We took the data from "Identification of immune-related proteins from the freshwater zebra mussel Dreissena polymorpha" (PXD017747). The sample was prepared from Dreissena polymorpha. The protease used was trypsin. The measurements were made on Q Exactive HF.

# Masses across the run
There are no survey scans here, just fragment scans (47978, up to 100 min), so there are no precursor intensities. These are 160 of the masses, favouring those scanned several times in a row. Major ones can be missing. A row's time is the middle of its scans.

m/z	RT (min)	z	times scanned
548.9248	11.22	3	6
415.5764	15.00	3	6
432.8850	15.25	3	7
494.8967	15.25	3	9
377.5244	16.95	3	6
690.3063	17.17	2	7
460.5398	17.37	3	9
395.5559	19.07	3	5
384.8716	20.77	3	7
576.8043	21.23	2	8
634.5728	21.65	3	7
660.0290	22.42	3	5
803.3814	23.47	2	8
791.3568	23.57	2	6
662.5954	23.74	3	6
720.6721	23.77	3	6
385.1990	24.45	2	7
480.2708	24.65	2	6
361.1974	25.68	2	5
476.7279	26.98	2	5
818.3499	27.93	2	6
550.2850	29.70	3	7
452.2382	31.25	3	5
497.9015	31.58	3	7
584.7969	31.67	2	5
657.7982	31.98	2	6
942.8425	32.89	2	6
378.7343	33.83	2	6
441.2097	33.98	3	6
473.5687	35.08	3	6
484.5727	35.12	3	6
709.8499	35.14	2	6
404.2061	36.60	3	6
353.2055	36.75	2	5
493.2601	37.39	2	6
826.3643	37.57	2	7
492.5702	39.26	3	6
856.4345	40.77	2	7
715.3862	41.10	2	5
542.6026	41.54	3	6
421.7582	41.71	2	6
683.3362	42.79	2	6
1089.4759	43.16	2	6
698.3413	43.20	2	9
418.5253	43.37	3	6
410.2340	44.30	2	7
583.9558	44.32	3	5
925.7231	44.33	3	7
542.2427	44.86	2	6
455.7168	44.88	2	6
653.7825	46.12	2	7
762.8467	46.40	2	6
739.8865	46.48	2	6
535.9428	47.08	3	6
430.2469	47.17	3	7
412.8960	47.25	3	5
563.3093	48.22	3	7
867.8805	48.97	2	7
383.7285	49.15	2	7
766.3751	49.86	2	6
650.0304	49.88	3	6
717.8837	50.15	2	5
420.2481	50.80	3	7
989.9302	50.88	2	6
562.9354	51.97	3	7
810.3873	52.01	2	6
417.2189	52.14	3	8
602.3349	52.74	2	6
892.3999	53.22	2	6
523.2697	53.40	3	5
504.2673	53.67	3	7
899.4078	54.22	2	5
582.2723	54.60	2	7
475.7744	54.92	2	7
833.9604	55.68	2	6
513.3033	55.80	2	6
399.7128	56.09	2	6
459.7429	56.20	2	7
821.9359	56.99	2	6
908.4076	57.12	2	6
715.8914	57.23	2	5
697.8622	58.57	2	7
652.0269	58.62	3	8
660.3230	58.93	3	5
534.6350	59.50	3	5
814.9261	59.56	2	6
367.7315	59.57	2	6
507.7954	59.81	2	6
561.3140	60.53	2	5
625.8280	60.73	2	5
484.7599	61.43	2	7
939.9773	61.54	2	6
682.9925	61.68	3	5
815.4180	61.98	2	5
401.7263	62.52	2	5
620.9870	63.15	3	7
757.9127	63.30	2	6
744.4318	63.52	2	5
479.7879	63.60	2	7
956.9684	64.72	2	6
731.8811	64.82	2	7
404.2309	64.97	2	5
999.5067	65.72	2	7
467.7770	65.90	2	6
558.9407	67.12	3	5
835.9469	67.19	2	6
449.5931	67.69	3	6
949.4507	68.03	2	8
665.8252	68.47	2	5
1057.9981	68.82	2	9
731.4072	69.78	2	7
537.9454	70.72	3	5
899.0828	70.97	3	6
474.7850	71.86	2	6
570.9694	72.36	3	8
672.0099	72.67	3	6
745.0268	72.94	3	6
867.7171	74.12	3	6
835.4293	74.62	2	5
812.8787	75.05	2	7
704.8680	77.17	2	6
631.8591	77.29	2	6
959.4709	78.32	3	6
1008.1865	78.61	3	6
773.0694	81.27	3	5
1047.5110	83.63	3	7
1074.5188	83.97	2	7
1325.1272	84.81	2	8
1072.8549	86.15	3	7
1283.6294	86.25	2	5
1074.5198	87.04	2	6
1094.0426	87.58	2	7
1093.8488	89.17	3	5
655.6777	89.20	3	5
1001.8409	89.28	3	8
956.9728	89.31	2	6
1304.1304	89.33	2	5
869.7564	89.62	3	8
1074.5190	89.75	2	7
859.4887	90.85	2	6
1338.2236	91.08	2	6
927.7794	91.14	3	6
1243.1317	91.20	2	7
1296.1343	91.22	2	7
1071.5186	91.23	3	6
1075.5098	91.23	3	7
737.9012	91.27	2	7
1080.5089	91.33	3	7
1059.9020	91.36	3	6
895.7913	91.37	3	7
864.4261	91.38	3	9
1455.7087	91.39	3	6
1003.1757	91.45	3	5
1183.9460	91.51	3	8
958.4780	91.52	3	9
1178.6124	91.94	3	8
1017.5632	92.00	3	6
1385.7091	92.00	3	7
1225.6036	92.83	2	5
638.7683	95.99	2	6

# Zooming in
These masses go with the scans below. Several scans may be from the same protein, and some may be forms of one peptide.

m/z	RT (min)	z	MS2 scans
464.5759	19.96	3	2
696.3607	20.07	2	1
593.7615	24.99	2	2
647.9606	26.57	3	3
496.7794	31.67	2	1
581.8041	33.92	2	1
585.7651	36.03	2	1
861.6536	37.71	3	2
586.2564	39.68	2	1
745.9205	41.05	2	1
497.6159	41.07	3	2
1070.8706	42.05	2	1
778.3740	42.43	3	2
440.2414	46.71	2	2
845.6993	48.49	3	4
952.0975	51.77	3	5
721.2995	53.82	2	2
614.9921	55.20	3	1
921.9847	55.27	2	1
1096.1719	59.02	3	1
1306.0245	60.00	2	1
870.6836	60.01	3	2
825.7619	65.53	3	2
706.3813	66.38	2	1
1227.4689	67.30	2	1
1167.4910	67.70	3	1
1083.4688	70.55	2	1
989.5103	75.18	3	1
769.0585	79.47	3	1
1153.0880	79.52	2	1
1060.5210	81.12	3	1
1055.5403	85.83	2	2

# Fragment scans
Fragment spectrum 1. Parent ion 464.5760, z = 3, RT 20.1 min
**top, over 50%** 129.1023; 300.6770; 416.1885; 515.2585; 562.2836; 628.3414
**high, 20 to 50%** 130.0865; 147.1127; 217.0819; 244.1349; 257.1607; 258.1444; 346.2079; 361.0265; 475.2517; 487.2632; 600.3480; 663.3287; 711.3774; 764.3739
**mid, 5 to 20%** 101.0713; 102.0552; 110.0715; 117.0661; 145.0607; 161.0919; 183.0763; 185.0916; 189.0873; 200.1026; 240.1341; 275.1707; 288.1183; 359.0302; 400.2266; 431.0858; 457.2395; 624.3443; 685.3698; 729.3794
Match: SGDRVLTTSEAQK
Match probability: 99%
Lower-ranked matches: none close
From: Uncharacterized protein (DPMN_176532, A0A9D4E9N2)
Peak assignments:
mz,ion
147.11,y1
275.17,y2
346.21,y3
475.25,y4
562.28,y5
663.33,y6
764.37,y7
145.06,b2
416.19,b4
515.26,b5
628.34,b6
729.38,b7
129.10,y1-H2O
130.09,y1-NH3
257.16,y2-H2O
258.14,y2-NH3
457.24,y4-H2O
711.38,b7-H2O
117.07,a2
487.26,a5
600.35,a6
161.09,internal TS-CO
189.09,internal TS
200.10,internal AQ
217.08,internal SE
288.12,internal SEA
101.07,immonium Q
102.06,immonium E

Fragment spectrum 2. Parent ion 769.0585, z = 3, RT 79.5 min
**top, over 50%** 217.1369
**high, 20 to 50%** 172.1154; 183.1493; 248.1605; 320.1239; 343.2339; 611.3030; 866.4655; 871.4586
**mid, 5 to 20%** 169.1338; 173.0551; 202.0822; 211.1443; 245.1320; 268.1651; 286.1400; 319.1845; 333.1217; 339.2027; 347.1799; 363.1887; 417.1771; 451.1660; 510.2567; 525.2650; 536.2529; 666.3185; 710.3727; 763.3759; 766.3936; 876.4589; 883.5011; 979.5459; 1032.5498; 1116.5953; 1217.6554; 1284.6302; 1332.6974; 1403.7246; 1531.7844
Match: MIDGFPIGAADTHIGVVTFDTK
Match probability: 99%
Lower-ranked matches: none close
From: Uncharacterized protein (DPMN_176532, A0A9D4E9N2)
Peak assignments:
mz,ion
248.16,y2
363.19,y3
510.26,y4
611.30,y5
710.37,y6
866.47,y8
979.55,y9
1116.60,y10
1217.66,y11
1332.70,y12
1403.72,y13
1531.78,y15
766.39,y15++
871.46,y17++
245.13,b2
417.18,b4
347.18,y6-NH3++
217.14,a2
763.38,precursor-NH3+++
173.06,internal DG
183.15,internal PI-CO
211.14,internal PI
268.17,internal PIG
286.14,internal IDG
320.12,internal DGF
339.20,internal PIGA
525.27,internal PIGAAD

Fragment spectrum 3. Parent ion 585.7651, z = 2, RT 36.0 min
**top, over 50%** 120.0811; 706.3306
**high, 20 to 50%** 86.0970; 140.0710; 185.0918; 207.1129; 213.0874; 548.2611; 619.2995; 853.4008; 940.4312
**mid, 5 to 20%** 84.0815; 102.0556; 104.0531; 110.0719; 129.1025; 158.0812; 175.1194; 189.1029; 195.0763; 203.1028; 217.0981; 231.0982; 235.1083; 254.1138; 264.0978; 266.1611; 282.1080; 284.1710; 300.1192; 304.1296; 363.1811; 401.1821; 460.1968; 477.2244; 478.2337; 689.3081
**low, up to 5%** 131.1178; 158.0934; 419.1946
Match: ETSFSAANGMR
Match probability: 99%
Lower-ranked matches: none close
From: Uncharacterized protein (DPMN_176532, A0A9D4E9N2)
Peak assignments:
mz,ion
175.12,y1
363.18,y3
477.22,y4
548.26,y5
619.30,y6
706.33,y7
853.40,y8
940.43,y9
231.10,b2
158.09,y1-NH3
460.20,y4-NH3
689.31,y7-NH3
213.09,b2-H2O
300.12,b3-H2O
102.06,a1
203.10,a2
207.11,internal SF-CO
217.10,internal SF-H2O
235.11,internal SF
104.05,immonium M
120.08,immonium F

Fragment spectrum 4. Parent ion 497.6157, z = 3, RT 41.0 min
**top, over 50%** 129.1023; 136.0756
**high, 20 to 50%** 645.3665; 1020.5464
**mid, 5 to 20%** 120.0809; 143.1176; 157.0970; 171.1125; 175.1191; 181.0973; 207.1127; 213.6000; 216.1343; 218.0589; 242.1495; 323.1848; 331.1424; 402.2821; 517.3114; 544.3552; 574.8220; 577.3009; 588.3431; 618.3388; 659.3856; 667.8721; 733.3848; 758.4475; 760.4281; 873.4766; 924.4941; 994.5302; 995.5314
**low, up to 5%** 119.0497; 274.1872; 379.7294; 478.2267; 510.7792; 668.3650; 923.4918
Match: GVVSKFDIGADKVR
Match probability: 99%
Lower-ranked matches: none close
From: Uncharacterized protein (DPMN_176532, A0A9D4E9N2)
Peak assignments:
mz,ion
175.12,y1
274.19,y2
402.28,y3
517.31,y4
588.34,y5
645.37,y6
323.18,y6++
758.45,y7
379.73,y7++
873.48,y8
1020.55,y9
510.78,y9++
574.82,y10++
618.34,y11++
667.87,y12++
157.10,b2
733.38,b7
129.10,a2
143.12,internal IG-CO
171.11,internal IG
216.13,internal SK
242.15,internal IGA
478.23,internal SKFD
120.08,immonium F

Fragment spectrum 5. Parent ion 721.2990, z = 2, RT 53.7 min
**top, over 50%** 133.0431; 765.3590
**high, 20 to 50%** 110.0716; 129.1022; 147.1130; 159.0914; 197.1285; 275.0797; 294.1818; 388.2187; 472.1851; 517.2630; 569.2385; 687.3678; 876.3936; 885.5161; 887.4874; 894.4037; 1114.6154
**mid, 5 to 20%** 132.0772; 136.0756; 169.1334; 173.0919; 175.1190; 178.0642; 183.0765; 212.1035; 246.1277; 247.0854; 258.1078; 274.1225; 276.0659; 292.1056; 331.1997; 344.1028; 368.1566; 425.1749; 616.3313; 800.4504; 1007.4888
Match: GGC(+57.02)C(+57.02)LEPVC(+57.02)DFK
Match probability: 99%
Lower-ranked matches: none close
From: Uncharacterized protein (DPMN_176532, A0A9D4E9N2)
Peak assignments:
mz,ion
147.11,y1
294.18,y2
569.24,y4
765.36,y6
894.40,y7
1007.49,y8
275.08,b3
129.10,y1-H2O
876.39,y7-H2O
247.09,a3
472.19,internal PVC(+57.02)D
133.04,immonium C(cam)

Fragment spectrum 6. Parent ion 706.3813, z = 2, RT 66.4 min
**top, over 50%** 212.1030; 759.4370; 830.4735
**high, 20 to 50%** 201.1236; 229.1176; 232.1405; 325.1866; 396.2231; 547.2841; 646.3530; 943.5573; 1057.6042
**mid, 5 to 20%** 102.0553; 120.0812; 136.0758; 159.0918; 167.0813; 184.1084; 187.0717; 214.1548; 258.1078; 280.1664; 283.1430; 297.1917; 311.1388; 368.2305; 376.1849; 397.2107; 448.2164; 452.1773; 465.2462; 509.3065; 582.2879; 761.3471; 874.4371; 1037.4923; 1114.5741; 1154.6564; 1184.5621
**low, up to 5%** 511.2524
Match: ADAPNIAIVVTDGR
Match probability: 99%
Lower-ranked matches: none close
From: Uncharacterized protein (DPMN_176532, A0A9D4E9N2)
Peak assignments:
mz,ion
232.14,y2
448.22,y4
547.28,y5
646.35,y6
759.44,y7
830.47,y8
943.56,y9
1057.60,y10
1154.66,y11
187.07,b2
258.11,b3
582.29,b6
452.18,b5-NH3
184.11,internal PN-CO
201.12,internal VT
212.10,internal PN
283.14,internal APN
325.19,internal PNI
396.22,internal APNI
509.31,internal PNIAI
Probable second peptide in the scan: VEFYLNSYSYK/2 at m/z 706.84, with b2 229.12, b3 376.18, y3 397.21, y6 761.35, y7 874.44, y8 1037.49, y9 1184.56

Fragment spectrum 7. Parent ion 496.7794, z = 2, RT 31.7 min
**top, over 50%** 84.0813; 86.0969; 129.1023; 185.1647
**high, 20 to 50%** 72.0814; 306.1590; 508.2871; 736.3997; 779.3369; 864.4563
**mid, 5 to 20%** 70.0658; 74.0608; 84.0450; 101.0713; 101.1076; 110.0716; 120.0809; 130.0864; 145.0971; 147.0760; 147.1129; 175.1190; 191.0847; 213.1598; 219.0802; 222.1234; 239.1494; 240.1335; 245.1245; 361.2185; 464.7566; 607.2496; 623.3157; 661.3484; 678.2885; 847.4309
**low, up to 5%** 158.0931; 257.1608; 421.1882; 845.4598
Match: KQLDFVSR
Match probability: 99%
Lower-ranked matches: none close
From: Uncharacterized protein (DPMN_176532, A0A9D4E9N2)
Peak assignments:
mz,ion
175.12,y1
361.22,y3
508.29,y4
623.32,y5
736.40,y6
864.46,y7
257.16,b2
158.09,y1-NH3
245.12,y2-NH3
847.43,y7-NH3
239.15,b2-H2O
240.13,b2-NH3
101.11,a1
72.08,immonium V
84.05,immonium Q-NH3
84.08,immonium K-NH3
86.10,immonium L/I
101.07,immonium Q
120.08,immonium F
Probable second peptide in the scan: LVTAGEDMR/2 at m/z 496.25, with b2 213.16, y2 306.16, y3 421.19, y5 607.25, y6 678.29, y7 779.34

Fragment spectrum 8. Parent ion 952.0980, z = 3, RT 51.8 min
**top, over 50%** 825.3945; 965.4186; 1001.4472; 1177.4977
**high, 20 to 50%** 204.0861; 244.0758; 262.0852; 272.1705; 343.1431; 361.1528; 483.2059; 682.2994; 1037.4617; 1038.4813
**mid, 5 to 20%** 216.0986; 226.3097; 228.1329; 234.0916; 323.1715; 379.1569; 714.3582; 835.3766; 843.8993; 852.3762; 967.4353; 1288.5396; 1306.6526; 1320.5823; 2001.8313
Match: C(+57.02)TVYTNIPPQC(+57.02)TLQPDPADSC(+57.02)C(+57.02)KK as its M+1 isotope
Match probability: 90%
Lower-ranked matches: none close
From: Uncharacterized protein (DPMN_176532, A0A9D4E9N2)
Peak assignments:
mz,ion
682.30,y5
965.42,y8
483.21,y8++
1177.50,y10
1001.45,y17++
262.09,b2
361.15,b3
1288.54,y11-NH3
244.08,b2-H2O
343.14,b3-H2O
835.38,b7-NH3
234.09,a2
216.10,internal TN
228.13,internal NI
323.17,internal PPQ

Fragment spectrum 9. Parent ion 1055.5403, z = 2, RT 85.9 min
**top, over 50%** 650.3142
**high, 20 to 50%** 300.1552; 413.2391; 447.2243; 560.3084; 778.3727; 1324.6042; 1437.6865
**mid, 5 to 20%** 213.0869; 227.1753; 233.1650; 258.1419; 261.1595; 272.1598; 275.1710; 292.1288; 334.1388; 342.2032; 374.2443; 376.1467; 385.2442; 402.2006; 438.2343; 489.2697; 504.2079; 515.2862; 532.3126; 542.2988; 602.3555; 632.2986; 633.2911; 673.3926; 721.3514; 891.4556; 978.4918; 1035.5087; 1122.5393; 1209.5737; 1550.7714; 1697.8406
Match: ADILFILDSSGSIGAPDYQK
Match probability: 99%
Lower-ranked matches: none close
From: Uncharacterized protein (DPMN_176532, A0A9D4E9N2)
Peak assignments:
mz,ion
275.17,y2
438.23,y3
650.31,y5
721.35,y6
778.37,y7
891.46,y8
978.49,y9
1035.51,y10
1122.54,y11
1209.57,y12
1324.60,y13
1437.69,y14
1550.77,y15
1697.84,y16
300.16,b3
413.24,b4
560.31,b5
673.39,b6
258.14,y2-NH3
632.30,y5-H2O
633.29,y5-NH3
542.30,b5-H2O
272.16,a3
385.24,a4
532.31,a5
213.09,internal PD
227.18,internal IL
233.17,internal LF-CO
261.16,internal LF
292.13,internal YQ
342.20,internal DIL
374.24,internal ILF
489.27,internal DILF
504.21,internal PDYQ

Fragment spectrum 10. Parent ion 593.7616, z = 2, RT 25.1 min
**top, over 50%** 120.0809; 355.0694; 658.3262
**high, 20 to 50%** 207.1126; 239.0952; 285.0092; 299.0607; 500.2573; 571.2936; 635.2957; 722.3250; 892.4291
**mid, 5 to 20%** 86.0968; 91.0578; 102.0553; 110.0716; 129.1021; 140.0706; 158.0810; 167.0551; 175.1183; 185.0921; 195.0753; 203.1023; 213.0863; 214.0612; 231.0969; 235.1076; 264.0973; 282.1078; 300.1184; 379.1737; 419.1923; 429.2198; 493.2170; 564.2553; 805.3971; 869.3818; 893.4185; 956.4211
Relative to scan 3, the neutral mass is about 15.99 Da heavier. The peaks in common include scan 3's b2 and y1. Moved by the same mass: that scan's y3 to 379.17, y4 to 493.22, y5 to 564.26, y6 to 635.30, y7 to 722.33.
Match: ETSFSAANGM(+15.99)R
Match probability: 99%
Lower-ranked matches: none close
From: Uncharacterized protein (DPMN_176532, A0A9D4E9N2)
Peak assignments:
mz,ion
175.12,y1
379.17,y3
493.22,y4
564.26,y5
635.30,y6
722.33,y7
869.38,y8
956.42,y9
231.10,b2
429.22,y4-CH4SO
500.26,y5-CH4SO
571.29,y6-CH4SO
658.33,y7-CH4SO
805.40,y8-CH4SO
892.43,y9-CH4SO
213.09,b2-H2O
300.12,b3-H2O
102.06,a1
203.10,a2
120.08,immonium F

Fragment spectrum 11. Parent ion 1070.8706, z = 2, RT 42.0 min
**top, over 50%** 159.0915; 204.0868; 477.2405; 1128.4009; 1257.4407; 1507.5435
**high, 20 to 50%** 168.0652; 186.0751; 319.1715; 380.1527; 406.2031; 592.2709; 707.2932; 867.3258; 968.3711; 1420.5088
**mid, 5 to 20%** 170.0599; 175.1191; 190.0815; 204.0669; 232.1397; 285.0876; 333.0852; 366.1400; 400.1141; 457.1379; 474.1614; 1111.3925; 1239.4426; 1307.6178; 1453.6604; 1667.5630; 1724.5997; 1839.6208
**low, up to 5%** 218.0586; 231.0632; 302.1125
Match: WDDGC(+57.02)SYEC(+57.02)TC(+57.02)DDASSGR
Match probability: 99%
Lower-ranked matches: none close
From: Uncharacterized protein (DPMN_176532, A0A9D4E9N2)
Peak assignments:
mz,ion
175.12,y1
232.14,y2
319.17,y3
406.20,y4
477.24,y5
592.27,y6
707.29,y7
867.33,y8
968.37,y9
1128.40,y10
1257.44,y11
1420.51,y12
1507.54,y13
1667.56,y14
1724.60,y15
1839.62,y16
302.11,b2
474.16,b4
1239.44,y11-H2O
218.06,internal GC(+57.02)
333.09,internal DGC(+57.02)
159.09,immonium W

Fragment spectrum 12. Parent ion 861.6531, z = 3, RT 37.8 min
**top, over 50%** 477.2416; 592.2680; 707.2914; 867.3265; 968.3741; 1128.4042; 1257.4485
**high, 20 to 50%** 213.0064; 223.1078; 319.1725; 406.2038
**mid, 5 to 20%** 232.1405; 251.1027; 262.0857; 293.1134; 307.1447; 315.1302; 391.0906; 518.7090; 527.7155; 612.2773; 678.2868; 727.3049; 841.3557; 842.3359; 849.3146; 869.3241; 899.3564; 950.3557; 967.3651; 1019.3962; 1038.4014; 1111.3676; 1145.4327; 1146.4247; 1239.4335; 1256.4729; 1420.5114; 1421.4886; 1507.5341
Against scan 11, the neutral mass is about 442.21 Da heavier. The peaks in common include that scan's y6, y7, y8, y9, y10, y11, y12 and y13.
Match: QGEKWDDGC(+57.02)SYEC(+57.02)TC(+57.02)DDASSGR
Match probability: 99%
Lower-ranked matches: none close
From: Uncharacterized protein (DPMN_176532, A0A9D4E9N2)
Peak assignments:
mz,ion
232.14,y2
319.17,y3
406.20,y4
477.24,y5
592.27,y6
707.29,y7
867.33,y8
968.37,y9
1128.40,y10
1257.45,y11
1420.51,y12
1507.53,y13
315.13,b3
849.31,y8-H2O
950.36,y9-H2O
1239.43,y11-H2O
612.28,b5-NH3
727.30,b6-NH3
841.36,b7-H2O
842.34,b7-NH3
899.36,b8-NH3
1145.43,b10-H2O
1146.42,b10-NH3
223.11,internal SY-CO
251.10,internal SY
262.09,internal C(+57.02)T
293.11,internal YE
391.09,internal C(+57.02)DD

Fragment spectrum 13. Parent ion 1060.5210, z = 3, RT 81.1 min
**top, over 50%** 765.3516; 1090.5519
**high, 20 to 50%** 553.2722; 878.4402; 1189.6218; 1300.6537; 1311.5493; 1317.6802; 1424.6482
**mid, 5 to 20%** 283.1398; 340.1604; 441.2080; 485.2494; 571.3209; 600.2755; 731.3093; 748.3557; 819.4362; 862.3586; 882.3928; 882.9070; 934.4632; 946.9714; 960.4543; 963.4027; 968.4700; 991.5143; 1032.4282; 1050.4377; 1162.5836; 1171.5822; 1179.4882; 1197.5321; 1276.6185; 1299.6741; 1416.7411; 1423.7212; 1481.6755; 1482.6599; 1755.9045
Match: TFVHDMMTSFNIGPNAVQVGVDTFHSTVK
Match probability: 90%
Lower-ranked matches: none close
From: Uncharacterized protein (DPMN_176532, A0A9D4E9N2)
Peak assignments:
mz,ion
571.32,y5
819.44,y7
934.46,y8
1090.55,y10
1189.62,y11
1317.68,y12
1416.74,y13
1755.90,y17
485.25,b4
600.28,b5
731.31,b6
862.36,b7
963.40,b8
1050.44,b9
1311.55,b11
1424.65,b12
882.39,b16++
1299.67,y12-H2O
1300.65,y12-NH3
1032.43,b9-H2O
1179.49,b10-H2O
283.14,internal PNA
340.16,internal GPNA

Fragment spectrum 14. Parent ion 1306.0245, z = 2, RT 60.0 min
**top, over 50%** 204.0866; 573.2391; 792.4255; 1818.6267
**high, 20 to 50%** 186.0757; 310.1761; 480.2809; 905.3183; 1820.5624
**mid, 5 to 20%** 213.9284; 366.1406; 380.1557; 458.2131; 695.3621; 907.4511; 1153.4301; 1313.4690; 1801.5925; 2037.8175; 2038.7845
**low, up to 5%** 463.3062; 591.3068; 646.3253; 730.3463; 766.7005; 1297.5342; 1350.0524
Match: RWDDGC(+57.02)DFTC(+57.02)TC(+57.02)EDPSQGLYK as its M+1 isotope
Match probability: 99%
Lower-ranked matches: none close
From: Uncharacterized protein (DPMN_176532, A0A9D4E9N2)
Peak assignments:
mz,ion
310.18,y2
480.28,y4
695.36,y6
792.43,y7
907.45,y8
2037.82,y17
458.21,b3
573.24,b4
905.32,b7
1153.43,b9
1313.47,b10
1818.63,b14
591.31,y5-NH3
1801.59,b14-NH3

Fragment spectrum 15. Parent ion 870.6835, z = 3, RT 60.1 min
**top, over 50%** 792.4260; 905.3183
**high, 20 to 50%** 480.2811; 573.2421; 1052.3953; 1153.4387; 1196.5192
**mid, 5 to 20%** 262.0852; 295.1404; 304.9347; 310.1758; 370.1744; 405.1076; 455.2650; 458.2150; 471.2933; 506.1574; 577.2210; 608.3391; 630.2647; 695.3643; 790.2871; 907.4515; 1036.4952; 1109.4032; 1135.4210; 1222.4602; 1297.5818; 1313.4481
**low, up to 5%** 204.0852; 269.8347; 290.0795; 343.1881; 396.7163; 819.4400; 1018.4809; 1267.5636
Match: RWDDGC(+57.02)DFTC(+57.02)TC(+57.02)EDPSQGLYK
Match probability: 99%
Lower-ranked matches: none close
From: Uncharacterized protein (DPMN_176532, A0A9D4E9N2)
Peak assignments:
mz,ion
310.18,y2
480.28,y4
608.34,y5
695.36,y6
792.43,y7
396.72,y7++
907.45,y8
1036.50,y9
1196.52,y10
1297.58,y11
343.19,b2
458.22,b3
573.24,b4
630.26,b5
790.29,b6
905.32,b7
1052.40,b8
1153.44,b9
577.22,b9++
1018.48,y9-H2O
1135.42,b9-H2O
262.09,internal TC(+57.02)
290.08,internal C(+57.02)E
370.17,internal PSQG
405.11,internal C(+57.02)ED
506.16,internal TC(+57.02)ED

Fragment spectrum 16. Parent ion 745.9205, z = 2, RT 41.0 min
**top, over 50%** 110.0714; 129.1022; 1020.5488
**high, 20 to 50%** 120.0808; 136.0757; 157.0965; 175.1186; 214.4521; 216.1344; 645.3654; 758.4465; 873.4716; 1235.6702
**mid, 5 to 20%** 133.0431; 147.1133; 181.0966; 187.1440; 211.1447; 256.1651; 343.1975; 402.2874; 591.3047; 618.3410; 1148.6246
Same neutral mass as scan 4, at another charge and at about the same time. Recurring here: scan 4's b2, y1, y3, y6, y7, y8, y9 and y11++.
Match: GVVSKFDIGADKVR
Match probability: 99%
Lower-ranked matches: none close
From: Uncharacterized protein (DPMN_176532, A0A9D4E9N2)
Peak assignments:
mz,ion
175.12,y1
402.29,y3
645.37,y6
758.45,y7
873.47,y8
1020.55,y9
1148.62,y10
1235.67,y11
618.34,y11++
157.10,b2
256.17,b3
343.20,b4
129.10,a2
216.13,internal SK
120.08,immonium F

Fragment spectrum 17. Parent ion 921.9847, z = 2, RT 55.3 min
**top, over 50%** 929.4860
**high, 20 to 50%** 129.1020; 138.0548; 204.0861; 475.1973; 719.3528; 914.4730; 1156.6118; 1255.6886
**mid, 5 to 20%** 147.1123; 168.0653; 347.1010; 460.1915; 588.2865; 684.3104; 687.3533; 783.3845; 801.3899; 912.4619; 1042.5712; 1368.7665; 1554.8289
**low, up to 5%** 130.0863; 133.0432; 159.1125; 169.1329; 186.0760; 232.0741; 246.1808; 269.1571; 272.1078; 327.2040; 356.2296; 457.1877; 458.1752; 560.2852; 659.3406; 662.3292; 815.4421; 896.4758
Match: KC(+57.02)ADIVNLPLGC(+57.02)QQVK
Match probability: 99%
Lower-ranked matches: none close
From: Uncharacterized protein (DPMN_176532, A0A9D4E9N2)
Peak assignments:
mz,ion
147.11,y1
246.18,y2
662.33,y5
719.35,y6
929.49,y8
1042.57,y9
1156.61,y10
1255.69,y11
1368.77,y12
1554.83,y14
475.20,b4
588.29,b5
687.35,b6
801.39,b7
914.47,b8
129.10,y1-H2O
130.09,y1-NH3
356.23,y3-H2O
912.46,y8-NH3
272.11,b2-NH3
457.19,b4-H2O
458.18,b4-NH3
783.38,b7-H2O
896.48,b8-H2O
560.29,a5
232.07,internal C(+57.02)A
327.20,internal IVN
347.10,internal C(+57.02)AD
684.31,internal PLGC(+57.02)QQ
133.04,immonium C(cam)

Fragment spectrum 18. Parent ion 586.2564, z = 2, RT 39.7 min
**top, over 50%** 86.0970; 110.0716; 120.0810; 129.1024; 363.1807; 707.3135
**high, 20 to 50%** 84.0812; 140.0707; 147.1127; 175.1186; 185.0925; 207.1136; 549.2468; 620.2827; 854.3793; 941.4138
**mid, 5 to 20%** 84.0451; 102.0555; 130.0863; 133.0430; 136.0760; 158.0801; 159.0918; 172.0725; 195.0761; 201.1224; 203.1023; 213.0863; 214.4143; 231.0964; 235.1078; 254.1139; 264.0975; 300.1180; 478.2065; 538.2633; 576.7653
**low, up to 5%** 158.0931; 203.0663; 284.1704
Against scan 3, the neutral mass is about 0.98 Da heavier. Recurring here: scan 3's b2, y1 and y3. Moved by the same mass: that scan's y4 to 478.21, y5 to 549.25, y6 to 620.28, y7 to 707.31, y8 to 854.38.
Match: ETSFSAAN(+0.98)GMR
Match probability: 99%
Lower-ranked matches: none close
From: Uncharacterized protein (DPMN_176532, A0A9D4E9N2)
Peak assignments:
mz,ion
175.12,y1
363.18,y3
478.21,y4
549.25,y5
620.28,y6
707.31,y7
854.38,y8
941.41,y9
231.10,b2
158.09,y1-NH3
213.09,b2-H2O
300.12,b3-H2O
102.06,a1
203.10,a2
207.11,internal SF-CO
235.11,internal SF
84.05,immonium E-H2O
120.08,immonium F

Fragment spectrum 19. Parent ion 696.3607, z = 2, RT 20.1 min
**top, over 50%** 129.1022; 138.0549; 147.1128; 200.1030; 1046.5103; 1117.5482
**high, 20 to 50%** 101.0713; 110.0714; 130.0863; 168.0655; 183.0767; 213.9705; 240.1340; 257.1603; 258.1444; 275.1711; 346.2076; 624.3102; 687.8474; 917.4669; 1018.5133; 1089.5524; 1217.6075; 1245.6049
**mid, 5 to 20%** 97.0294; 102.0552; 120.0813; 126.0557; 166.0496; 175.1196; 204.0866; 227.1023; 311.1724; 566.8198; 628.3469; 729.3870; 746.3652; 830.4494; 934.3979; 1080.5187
The same neutral mass as scan 1, at another charge and at about the same time. Recurring here: scan 1's b6, b7, y1, y2 and y3.
Match: SGDRVLTTSEAQK
Match probability: 99%
Lower-ranked matches: none close
From: Uncharacterized protein (DPMN_176532, A0A9D4E9N2)
Peak assignments:
mz,ion
147.11,y1
275.17,y2
346.21,y3
566.82,y10++
628.35,b6
729.39,b7
917.47,b9
1046.51,b10
1117.55,b11
1245.60,b12
129.10,y1-H2O
130.09,y1-NH3
257.16,y2-H2O
258.14,y2-NH3
746.37,y7-H2O
1018.51,a10
1089.55,a11
1217.61,a12
687.85,precursor-NH3++
200.10,internal AQ
101.07,immonium Q
102.06,immonium E

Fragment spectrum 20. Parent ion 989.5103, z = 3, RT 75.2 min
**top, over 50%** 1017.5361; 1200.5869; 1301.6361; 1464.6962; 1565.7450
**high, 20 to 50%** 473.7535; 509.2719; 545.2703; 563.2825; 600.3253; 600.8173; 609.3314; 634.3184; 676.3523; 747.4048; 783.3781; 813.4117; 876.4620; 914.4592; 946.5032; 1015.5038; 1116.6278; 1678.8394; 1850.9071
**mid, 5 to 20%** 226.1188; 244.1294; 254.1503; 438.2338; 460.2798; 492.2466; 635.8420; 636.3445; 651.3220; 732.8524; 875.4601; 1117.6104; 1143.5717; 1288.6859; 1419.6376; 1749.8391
Match: FTDKAAIQAAVTAITYTGQTTHTDEAIK
Match probability: 99%
Lower-ranked matches: none close
From: Uncharacterized protein (DPMN_176532, A0A9D4E9N2)
Peak assignments:
mz,ion
460.28,y4
676.35,y6
813.41,y7
914.46,y8
1015.50,y9
1143.57,y10
1200.59,y11
1301.64,y12
651.32,y12++
1464.70,y13
732.85,y13++
1565.75,y14
783.38,y14++
1678.84,y15
1850.91,y17
492.25,b4
563.28,b5
634.32,b6
747.40,b7
875.46,b8
438.23,b8++
946.50,b9
473.75,b9++
1017.54,b10
509.27,b10++
609.33,b12++
1288.69,b13
545.27,b5-H2O
600.33,b12-H2O++
600.82,b12-NH3++
635.84,b13-H2O++
244.13,internal DK
636.34,b13-H2O++ M+1
876.46,b8 M+1

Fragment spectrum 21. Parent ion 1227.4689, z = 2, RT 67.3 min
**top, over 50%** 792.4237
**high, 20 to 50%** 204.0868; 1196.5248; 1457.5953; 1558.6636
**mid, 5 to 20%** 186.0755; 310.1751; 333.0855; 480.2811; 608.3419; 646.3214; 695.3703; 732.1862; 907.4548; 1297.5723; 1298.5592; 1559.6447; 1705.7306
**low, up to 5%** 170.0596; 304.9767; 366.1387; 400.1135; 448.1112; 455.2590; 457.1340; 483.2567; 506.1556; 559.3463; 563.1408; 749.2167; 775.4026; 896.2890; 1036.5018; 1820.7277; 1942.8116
Against scan 15, the neutral mass is about 156.11 Da lighter. The peaks in common include that scan's y4, y5, y6, y7, y8, y9, y10 and y11. Shifted by that mass: that scan's b7 to 749.22 (b6 here), b8 to 896.29 (b7 here).
Match: WDDGC(+57.02)DFTC(+57.02)TC(+57.02)EDPSQGLYK
Match probability: 99%
Lower-ranked matches: none close
From: Uncharacterized protein (DPMN_176532, A0A9D4E9N2)
Peak assignments:
mz,ion
310.18,y2
480.28,y4
608.34,y5
695.37,y6
792.42,y7
907.45,y8
1036.50,y9
1196.52,y10
1297.57,y11
1457.60,y12
1558.66,y13
1705.73,y14
1820.73,y15
749.22,b6
896.29,b7
775.40,y7-NH3
333.09,internal DGC(+57.02)
448.11,internal DDGC(+57.02)
483.26,internal PSQGL
506.16,internal TC(+57.02)ED
646.32,internal PSQGLY

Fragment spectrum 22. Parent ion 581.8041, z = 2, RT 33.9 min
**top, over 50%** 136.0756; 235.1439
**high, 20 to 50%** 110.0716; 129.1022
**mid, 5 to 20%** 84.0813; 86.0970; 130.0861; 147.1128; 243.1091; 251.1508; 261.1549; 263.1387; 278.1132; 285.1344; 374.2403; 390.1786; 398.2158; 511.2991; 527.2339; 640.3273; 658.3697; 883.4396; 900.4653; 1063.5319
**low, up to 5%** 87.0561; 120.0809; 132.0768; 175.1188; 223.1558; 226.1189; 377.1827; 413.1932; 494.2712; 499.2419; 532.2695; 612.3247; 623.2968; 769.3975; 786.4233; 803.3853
Match: VYNQFHLNK
Match probability: 99%
Lower-ranked matches: none close
From: Uncharacterized protein (DPMN_176532, A0A9D4E9N2)
Peak assignments:
mz,ion
147.11,y1
261.15,y2
374.24,y3
511.30,y4
658.37,y5
786.42,y6
900.47,y7
1063.53,y8
532.27,y8++
263.14,b2
377.18,b3
129.10,y1-H2O
130.09,y1-NH3
494.27,y4-NH3
769.40,y6-NH3
883.44,y7-NH3
235.14,a2
223.16,internal HL-CO
243.11,internal NQ
251.15,internal HL
278.11,internal YN
285.13,internal FH
390.18,internal NQF
398.22,internal FHL
413.19,internal QFH
527.23,internal NQFH
84.08,immonium K-NH3
86.10,immonium L/I
87.06,immonium N
110.07,immonium H
120.08,immonium F
136.08,immonium Y

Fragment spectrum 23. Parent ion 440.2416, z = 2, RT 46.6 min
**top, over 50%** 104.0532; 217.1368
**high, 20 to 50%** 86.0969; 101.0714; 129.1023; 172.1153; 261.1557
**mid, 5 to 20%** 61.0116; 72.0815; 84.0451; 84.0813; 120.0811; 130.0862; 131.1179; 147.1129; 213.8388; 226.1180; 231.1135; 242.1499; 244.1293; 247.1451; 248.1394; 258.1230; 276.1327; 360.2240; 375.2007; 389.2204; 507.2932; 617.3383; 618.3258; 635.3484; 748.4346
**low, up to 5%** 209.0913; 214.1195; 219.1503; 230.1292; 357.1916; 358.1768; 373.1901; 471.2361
Match: MLQFVNK
Match probability: 99%
Lower-ranked matches: none close
From: Uncharacterized protein (DPMN_176532, A0A9D4E9N2)
Peak assignments:
mz,ion
147.11,y1
261.16,y2
360.22,y3
507.29,y4
635.35,y5
748.43,y6
373.19,b3
129.10,y1-H2O
130.09,y1-NH3
244.13,y2-NH3
618.33,y5-NH3
217.14,a2
214.12,internal VN
219.15,internal FV-CO
242.15,internal LQ
247.15,internal FV
248.14,internal QF-CO
276.13,internal QF
375.20,internal QFV
389.22,internal LQF
72.08,immonium V
84.05,immonium Q-NH3
84.08,immonium K-NH3
86.10,immonium L/I
101.07,immonium Q
104.05,immonium M
120.08,immonium F

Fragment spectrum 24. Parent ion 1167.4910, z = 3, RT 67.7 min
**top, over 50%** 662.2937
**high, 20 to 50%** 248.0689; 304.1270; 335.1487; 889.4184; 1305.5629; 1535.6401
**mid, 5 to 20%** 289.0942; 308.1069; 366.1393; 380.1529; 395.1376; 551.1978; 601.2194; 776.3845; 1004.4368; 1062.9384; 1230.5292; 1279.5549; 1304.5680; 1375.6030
Match: SC(+57.02)FC(+57.02)QDGSVGLYTC(+57.02)QSIC(+57.02)AHYDNLPTEC(+57.02)R as its M+2 isotope
Match probability: 85%
Lower-ranked matches: none of these [15%]
From: Uncharacterized protein (DPMN_176532, A0A9D4E9N2)
Peak assignments:
mz,ion
335.15,y2
662.29,y5
889.42,y7
1004.44,y8
1304.57,y10
1375.60,y11
1535.64,y12
1062.94,y17++
248.07,b2
395.14,b3
289.09,internal C(+57.02)Q
308.11,internal C(+57.02)F
1305.56,y10 M+1

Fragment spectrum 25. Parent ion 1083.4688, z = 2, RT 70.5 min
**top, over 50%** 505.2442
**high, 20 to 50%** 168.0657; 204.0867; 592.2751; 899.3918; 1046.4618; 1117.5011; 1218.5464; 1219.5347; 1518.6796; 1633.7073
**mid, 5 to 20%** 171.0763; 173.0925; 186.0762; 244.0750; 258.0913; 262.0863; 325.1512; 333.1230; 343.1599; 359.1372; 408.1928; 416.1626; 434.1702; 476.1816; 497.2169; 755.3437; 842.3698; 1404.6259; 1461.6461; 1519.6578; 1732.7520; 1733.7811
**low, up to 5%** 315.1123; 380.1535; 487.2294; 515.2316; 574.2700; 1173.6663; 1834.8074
Match: TAC(+57.02)TVDGGWTAFGSYSPC(+57.02)TK
Match probability: 99%
Lower-ranked matches: none close
From: Uncharacterized protein (DPMN_176532, A0A9D4E9N2)
Peak assignments:
mz,ion
408.19,y3
505.24,y4
592.28,y5
755.34,y6
842.37,y7
899.39,y8
1046.46,y9
1117.50,y10
1218.55,y11
1404.63,y12
1461.65,y13
1518.68,y14
1633.71,y15
1732.75,y16
173.09,b2
333.12,b3
434.17,b4
487.23,y4-H2O
574.27,y5-H2O
315.11,b3-H2O
416.16,b4-H2O
515.23,b5-H2O
244.08,internal C(+57.02)T-H2O
258.09,internal PC(+57.02)
262.09,internal C(+57.02)T
359.14,internal PC(+57.02)T
476.18,internal C(+57.02)TVD

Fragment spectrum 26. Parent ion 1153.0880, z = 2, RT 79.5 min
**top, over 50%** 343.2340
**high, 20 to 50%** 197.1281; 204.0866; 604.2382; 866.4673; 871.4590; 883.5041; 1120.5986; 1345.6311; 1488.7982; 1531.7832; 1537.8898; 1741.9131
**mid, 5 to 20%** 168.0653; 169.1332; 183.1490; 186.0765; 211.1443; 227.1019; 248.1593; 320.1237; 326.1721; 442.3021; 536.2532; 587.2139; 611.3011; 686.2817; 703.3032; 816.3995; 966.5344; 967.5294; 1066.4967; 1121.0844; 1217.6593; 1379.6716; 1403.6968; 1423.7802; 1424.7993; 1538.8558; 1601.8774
Same neutral mass as scan 2, in a different charge state and at about the same time. Recurring here: scan 2's y2, y5, y8, y11, y13, y15 and y17++.
Match: MIDGFPIGAADTHIGVVTFDTK
Match probability: 90%
Lower-ranked matches: none close
From: Uncharacterized protein (DPMN_176532, A0A9D4E9N2)
Peak assignments:
mz,ion
248.16,y2
611.30,y5
866.47,y8
1217.66,y11
1403.70,y13
1531.78,y15
1741.91,y17
871.46,y17++

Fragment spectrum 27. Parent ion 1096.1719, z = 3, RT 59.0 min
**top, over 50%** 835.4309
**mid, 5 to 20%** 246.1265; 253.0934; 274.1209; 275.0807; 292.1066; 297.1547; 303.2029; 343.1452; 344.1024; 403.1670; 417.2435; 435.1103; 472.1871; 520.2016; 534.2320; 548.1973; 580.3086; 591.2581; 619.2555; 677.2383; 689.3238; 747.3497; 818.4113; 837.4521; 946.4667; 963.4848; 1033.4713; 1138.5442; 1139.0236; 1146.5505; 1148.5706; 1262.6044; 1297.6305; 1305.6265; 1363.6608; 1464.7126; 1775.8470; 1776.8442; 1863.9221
Match: GGC(+57.02)C(+57.02)LEPVC(+57.02)DFKGTQLTTNGQQPGTYNGVK
Match probability: 90%
Lower-ranked matches: none close
From: Uncharacterized protein (DPMN_176532, A0A9D4E9N2)
Peak assignments:
mz,ion
303.20,y3
417.24,y4
580.31,y5
835.43,y8
963.48,y9
1148.57,y11
1262.60,y12
1363.66,y13
1464.71,y14
1863.92,y18
1305.63,y24++
275.08,b3
435.11,b4
548.20,b5
677.24,b6
818.41,y8-NH3
946.47,y9-NH3
520.20,a5
246.13,internal C(+57.02)L-CO
274.12,internal C(+57.02)L
403.17,internal C(+57.02)LE
472.19,internal PVC(+57.02)D
619.26,internal PVC(+57.02)DF
747.35,internal PVC(+57.02)DFK

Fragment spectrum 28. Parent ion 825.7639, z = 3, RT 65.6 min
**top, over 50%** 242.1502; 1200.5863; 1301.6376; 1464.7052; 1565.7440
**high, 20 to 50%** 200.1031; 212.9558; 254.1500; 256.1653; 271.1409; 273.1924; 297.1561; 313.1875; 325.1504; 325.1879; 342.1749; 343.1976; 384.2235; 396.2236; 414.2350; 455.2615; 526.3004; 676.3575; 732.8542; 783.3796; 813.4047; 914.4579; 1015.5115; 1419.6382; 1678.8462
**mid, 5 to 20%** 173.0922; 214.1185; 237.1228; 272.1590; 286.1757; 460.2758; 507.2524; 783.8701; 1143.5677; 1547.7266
Against scan 20, this peptide measures about 491.24 Da lighter. Shared peaks include scan 20's y10, y11, y12, y13, y13++, y14, y14++ and y15. Moved by the same mass: that scan's b7 to 256.17 (b3 here), b8 to 384.22 (b4 here), b9 to 455.26 (b5 here), b10 to 526.30 (b6 here).
Match: AAIQAAVTAITYTGQTTHTDEAIK
Match probability: 99%
Lower-ranked matches: none close
From: Uncharacterized protein (DPMN_176532, A0A9D4E9N2)
Peak assignments:
mz,ion
460.28,y4
676.36,y6
813.40,y7
914.46,y8
1015.51,y9
1143.57,y10
1200.59,y11
1301.64,y12
1464.71,y13
732.85,y13++
1565.74,y14
783.38,y14++
1678.85,y15
256.17,b3
384.22,b4
455.26,b5
526.30,b6
1547.73,y14-H2O
173.09,internal TA
200.10,internal QA
242.15,internal IQ
254.15,internal AVT-H2O
271.14,internal QAA
272.16,internal AVT
286.18,internal TAI
313.19,internal AIQ
343.20,internal AAVT

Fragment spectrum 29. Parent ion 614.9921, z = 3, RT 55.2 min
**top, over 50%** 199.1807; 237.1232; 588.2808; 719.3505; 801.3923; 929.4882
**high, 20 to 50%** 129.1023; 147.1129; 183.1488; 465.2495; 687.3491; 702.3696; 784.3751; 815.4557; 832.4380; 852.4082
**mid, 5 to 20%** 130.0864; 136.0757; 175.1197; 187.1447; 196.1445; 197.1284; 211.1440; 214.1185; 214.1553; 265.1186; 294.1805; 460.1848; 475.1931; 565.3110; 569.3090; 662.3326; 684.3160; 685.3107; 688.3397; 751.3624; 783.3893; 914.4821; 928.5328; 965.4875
The same neutral mass as scan 17, in a different charge state and at about the same time. The peaks in common include scan 17's b5, b6, b7, b8, y1, y5, y6 and y8.
Match: KC(+57.02)ADIVNLPLGC(+57.02)QQVK
Match probability: 99%
Lower-ranked matches: none close
From: Uncharacterized protein (DPMN_176532, A0A9D4E9N2)
Peak assignments:
mz,ion
147.11,y1
662.33,y5
719.35,y6
832.44,y7
929.49,y8
465.25,y8++
475.19,b4
588.28,b5
687.35,b6
801.39,b7
914.48,b8
129.10,y1-H2O
130.09,y1-NH3
783.39,b7-H2O
183.15,internal LP-CO
211.14,internal LP
214.12,internal VN
460.18,internal C(+57.02)ADI
684.32,internal PLGC(+57.02)QQ

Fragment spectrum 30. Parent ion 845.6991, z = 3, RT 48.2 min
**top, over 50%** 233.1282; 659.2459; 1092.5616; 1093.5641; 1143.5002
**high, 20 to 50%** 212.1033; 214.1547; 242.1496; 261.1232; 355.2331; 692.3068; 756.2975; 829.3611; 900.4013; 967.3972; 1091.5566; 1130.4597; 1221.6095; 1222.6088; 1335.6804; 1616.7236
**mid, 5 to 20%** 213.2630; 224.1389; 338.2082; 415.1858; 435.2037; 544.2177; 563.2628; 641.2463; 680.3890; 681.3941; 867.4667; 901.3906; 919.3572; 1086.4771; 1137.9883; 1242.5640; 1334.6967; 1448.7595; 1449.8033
Match: YPPGTC(+57.02)QDPNYVGWAHEQC(+57.02)QK
Match probability: 99%
Lower-ranked matches: none close
From: Uncharacterized protein (DPMN_176532, A0A9D4E9N2)
Peak assignments:
mz,ion
435.20,y3
563.26,y4
692.31,y5
829.36,y6
415.19,y6++
900.40,y7
1086.48,y8
1143.50,y9
1242.56,y10
1616.72,y13
1137.99,y19++
261.12,b2
919.36,b8
1130.46,b10
233.13,a2
544.22,internal PGTC(+57.02)Q
659.25,internal PGTC(+57.02)QD

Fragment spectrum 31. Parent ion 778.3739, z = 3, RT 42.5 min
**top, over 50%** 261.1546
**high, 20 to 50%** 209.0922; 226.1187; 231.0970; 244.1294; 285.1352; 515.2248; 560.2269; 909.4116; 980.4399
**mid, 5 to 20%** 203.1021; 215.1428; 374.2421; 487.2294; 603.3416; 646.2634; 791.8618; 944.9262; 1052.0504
Match: TEFHMNQYNDRPGVQAAINK
Match probability: 90%
Lower-ranked matches: none close
From: Uncharacterized protein (DPMN_176532, A0A9D4E9N2)
Peak assignments:
mz,ion
261.15,y2
374.24,y3
231.10,b2
515.22,b4
646.26,b5
909.41,b15++
944.93,b16++
980.44,b17++
244.13,y2-NH3
203.10,a2
487.23,a4
285.14,internal FH

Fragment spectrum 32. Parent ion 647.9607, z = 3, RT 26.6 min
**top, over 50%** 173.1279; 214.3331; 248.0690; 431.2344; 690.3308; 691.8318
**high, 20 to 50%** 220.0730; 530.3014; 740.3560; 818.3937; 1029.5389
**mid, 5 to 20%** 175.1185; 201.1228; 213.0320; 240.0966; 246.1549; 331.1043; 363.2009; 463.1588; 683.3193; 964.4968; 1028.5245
Match: SC(+57.02)TNPPPANGGAQC(+57.02)VGQAR
Match probability: 99%
Lower-ranked matches: none close
From: Uncharacterized protein (DPMN_176532, A0A9D4E9N2)
Peak assignments:
mz,ion
175.12,y1
246.15,y2
431.23,y4
530.30,y5
690.33,y6
818.39,y7
691.83,y14++
740.36,y15++
248.07,b2
463.16,b4
683.32,y14-NH3++
331.10,b3-H2O
220.07,a2
363.20,internal PPPA

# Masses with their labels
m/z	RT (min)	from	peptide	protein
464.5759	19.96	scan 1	SGDRVLTTSEAQK	Uncharacterized protein (A0A9D4E9N2)
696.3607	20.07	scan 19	SGDRVLTTSEAQK	Uncharacterized protein (A0A9D4E9N2)
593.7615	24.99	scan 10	ETSFSAANGM(+15.99)R	Uncharacterized protein (A0A9D4E9N2)
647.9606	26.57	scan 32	SC(+57.02)TNPPPANGGAQC(+57.02)VGQAR	Uncharacterized protein (A0A9D4E9N2)
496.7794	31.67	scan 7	KQLDFVSR	Uncharacterized protein (A0A9D4E9N2)
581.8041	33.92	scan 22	VYNQFHLNK	Uncharacterized protein (A0A9D4E9N2)
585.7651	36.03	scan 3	ETSFSAANGMR	Uncharacterized protein (A0A9D4E9N2)
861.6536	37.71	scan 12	QGEKWDDGC(+57.02)SYEC(+57.02)TC(+57.02)DDASSGR	Uncharacterized protein (A0A9D4E9N2)
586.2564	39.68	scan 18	ETSFSAAN(+0.98)GMR	Uncharacterized protein (A0A9D4E9N2)
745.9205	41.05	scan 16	GVVSKFDIGADKVR	Uncharacterized protein (A0A9D4E9N2)
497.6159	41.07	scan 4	GVVSKFDIGADKVR	Uncharacterized protein (A0A9D4E9N2)
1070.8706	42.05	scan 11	WDDGC(+57.02)SYEC(+57.02)TC(+57.02)DDASSGR	Uncharacterized protein (A0A9D4E9N2)
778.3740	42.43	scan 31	TEFHMNQYNDRPGVQAAINK	Uncharacterized protein (A0A9D4E9N2)
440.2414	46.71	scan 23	MLQFVNK	Uncharacterized protein (A0A9D4E9N2)
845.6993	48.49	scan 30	YPPGTC(+57.02)QDPNYVGWAHEQC(+57.02)QK	Uncharacterized protein (A0A9D4E9N2)
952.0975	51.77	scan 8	C(+57.02)TVYTNIPPQC(+57.02)TLQPDPADSC(+57.02)C(+57.02)KK as its M+1 isotope	Uncharacterized protein (A0A9D4E9N2)
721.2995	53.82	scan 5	GGC(+57.02)C(+57.02)LEPVC(+57.02)DFK	Uncharacterized protein (A0A9D4E9N2)
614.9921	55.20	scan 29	KC(+57.02)ADIVNLPLGC(+57.02)QQVK	Uncharacterized protein (A0A9D4E9N2)
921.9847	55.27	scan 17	KC(+57.02)ADIVNLPLGC(+57.02)QQVK	Uncharacterized protein (A0A9D4E9N2)
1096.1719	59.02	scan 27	GGC(+57.02)C(+57.02)LEPVC(+57.02)DFKGTQLTTNGQQPGTYNGVK	Uncharacterized protein (A0A9D4E9N2)
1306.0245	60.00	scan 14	RWDDGC(+57.02)DFTC(+57.02)TC(+57.02)EDPSQGLYK as its M+1 isotope	Uncharacterized protein (A0A9D4E9N2)
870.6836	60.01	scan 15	RWDDGC(+57.02)DFTC(+57.02)TC(+57.02)EDPSQGLYK	Uncharacterized protein (A0A9D4E9N2)
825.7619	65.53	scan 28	AAIQAAVTAITYTGQTTHTDEAIK	Uncharacterized protein (A0A9D4E9N2)
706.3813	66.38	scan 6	ADAPNIAIVVTDGR	Uncharacterized protein (A0A9D4E9N2)
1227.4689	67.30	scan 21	WDDGC(+57.02)DFTC(+57.02)TC(+57.02)EDPSQGLYK	Uncharacterized protein (A0A9D4E9N2)
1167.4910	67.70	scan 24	SC(+57.02)FC(+57.02)QDGSVGLYTC(+57.02)QSIC(+57.02)AHYDNLPTEC(+57.02)R as its M+2 isotope	Uncharacterized protein (A0A9D4E9N2)
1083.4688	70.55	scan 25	TAC(+57.02)TVDGGWTAFGSYSPC(+57.02)TK	Uncharacterized protein (A0A9D4E9N2)
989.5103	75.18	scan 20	FTDKAAIQAAVTAITYTGQTTHTDEAIK	Uncharacterized protein (A0A9D4E9N2)
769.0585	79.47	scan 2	MIDGFPIGAADTHIGVVTFDTK	Uncharacterized protein (A0A9D4E9N2)
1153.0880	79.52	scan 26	MIDGFPIGAADTHIGVVTFDTK	Uncharacterized protein (A0A9D4E9N2)
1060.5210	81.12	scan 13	TFVHDMMTSFNIGPNAVQVGVDTFHSTVK	Uncharacterized protein (A0A9D4E9N2)
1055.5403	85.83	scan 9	ADILFILDSSGSIGAPDYQK	Uncharacterized protein (A0A9D4E9N2)

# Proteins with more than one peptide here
- Scans 1, 2, 3, 4, 5, 6, 7, 8, 9, 10, 11, 12, 13, 14, 15, 16, 17, 18, 19, 20, 21, 22, 23, 24, 25, 26, 27, 28, 29, 30, 31 and 32: 25 peptides of Uncharacterized protein (DPMN_176532, A0A9D4E9N2). These scans cover residues 53-60, 212-231, 243-261, 322-387, 391-401, 527-575, 703-722, 729-742, 803-829, 1010-1031, 1054-1083, 1105-1133, 1188-1208, 1262-1277, 1350-1370 and 1498-1521 of its 1687 residues.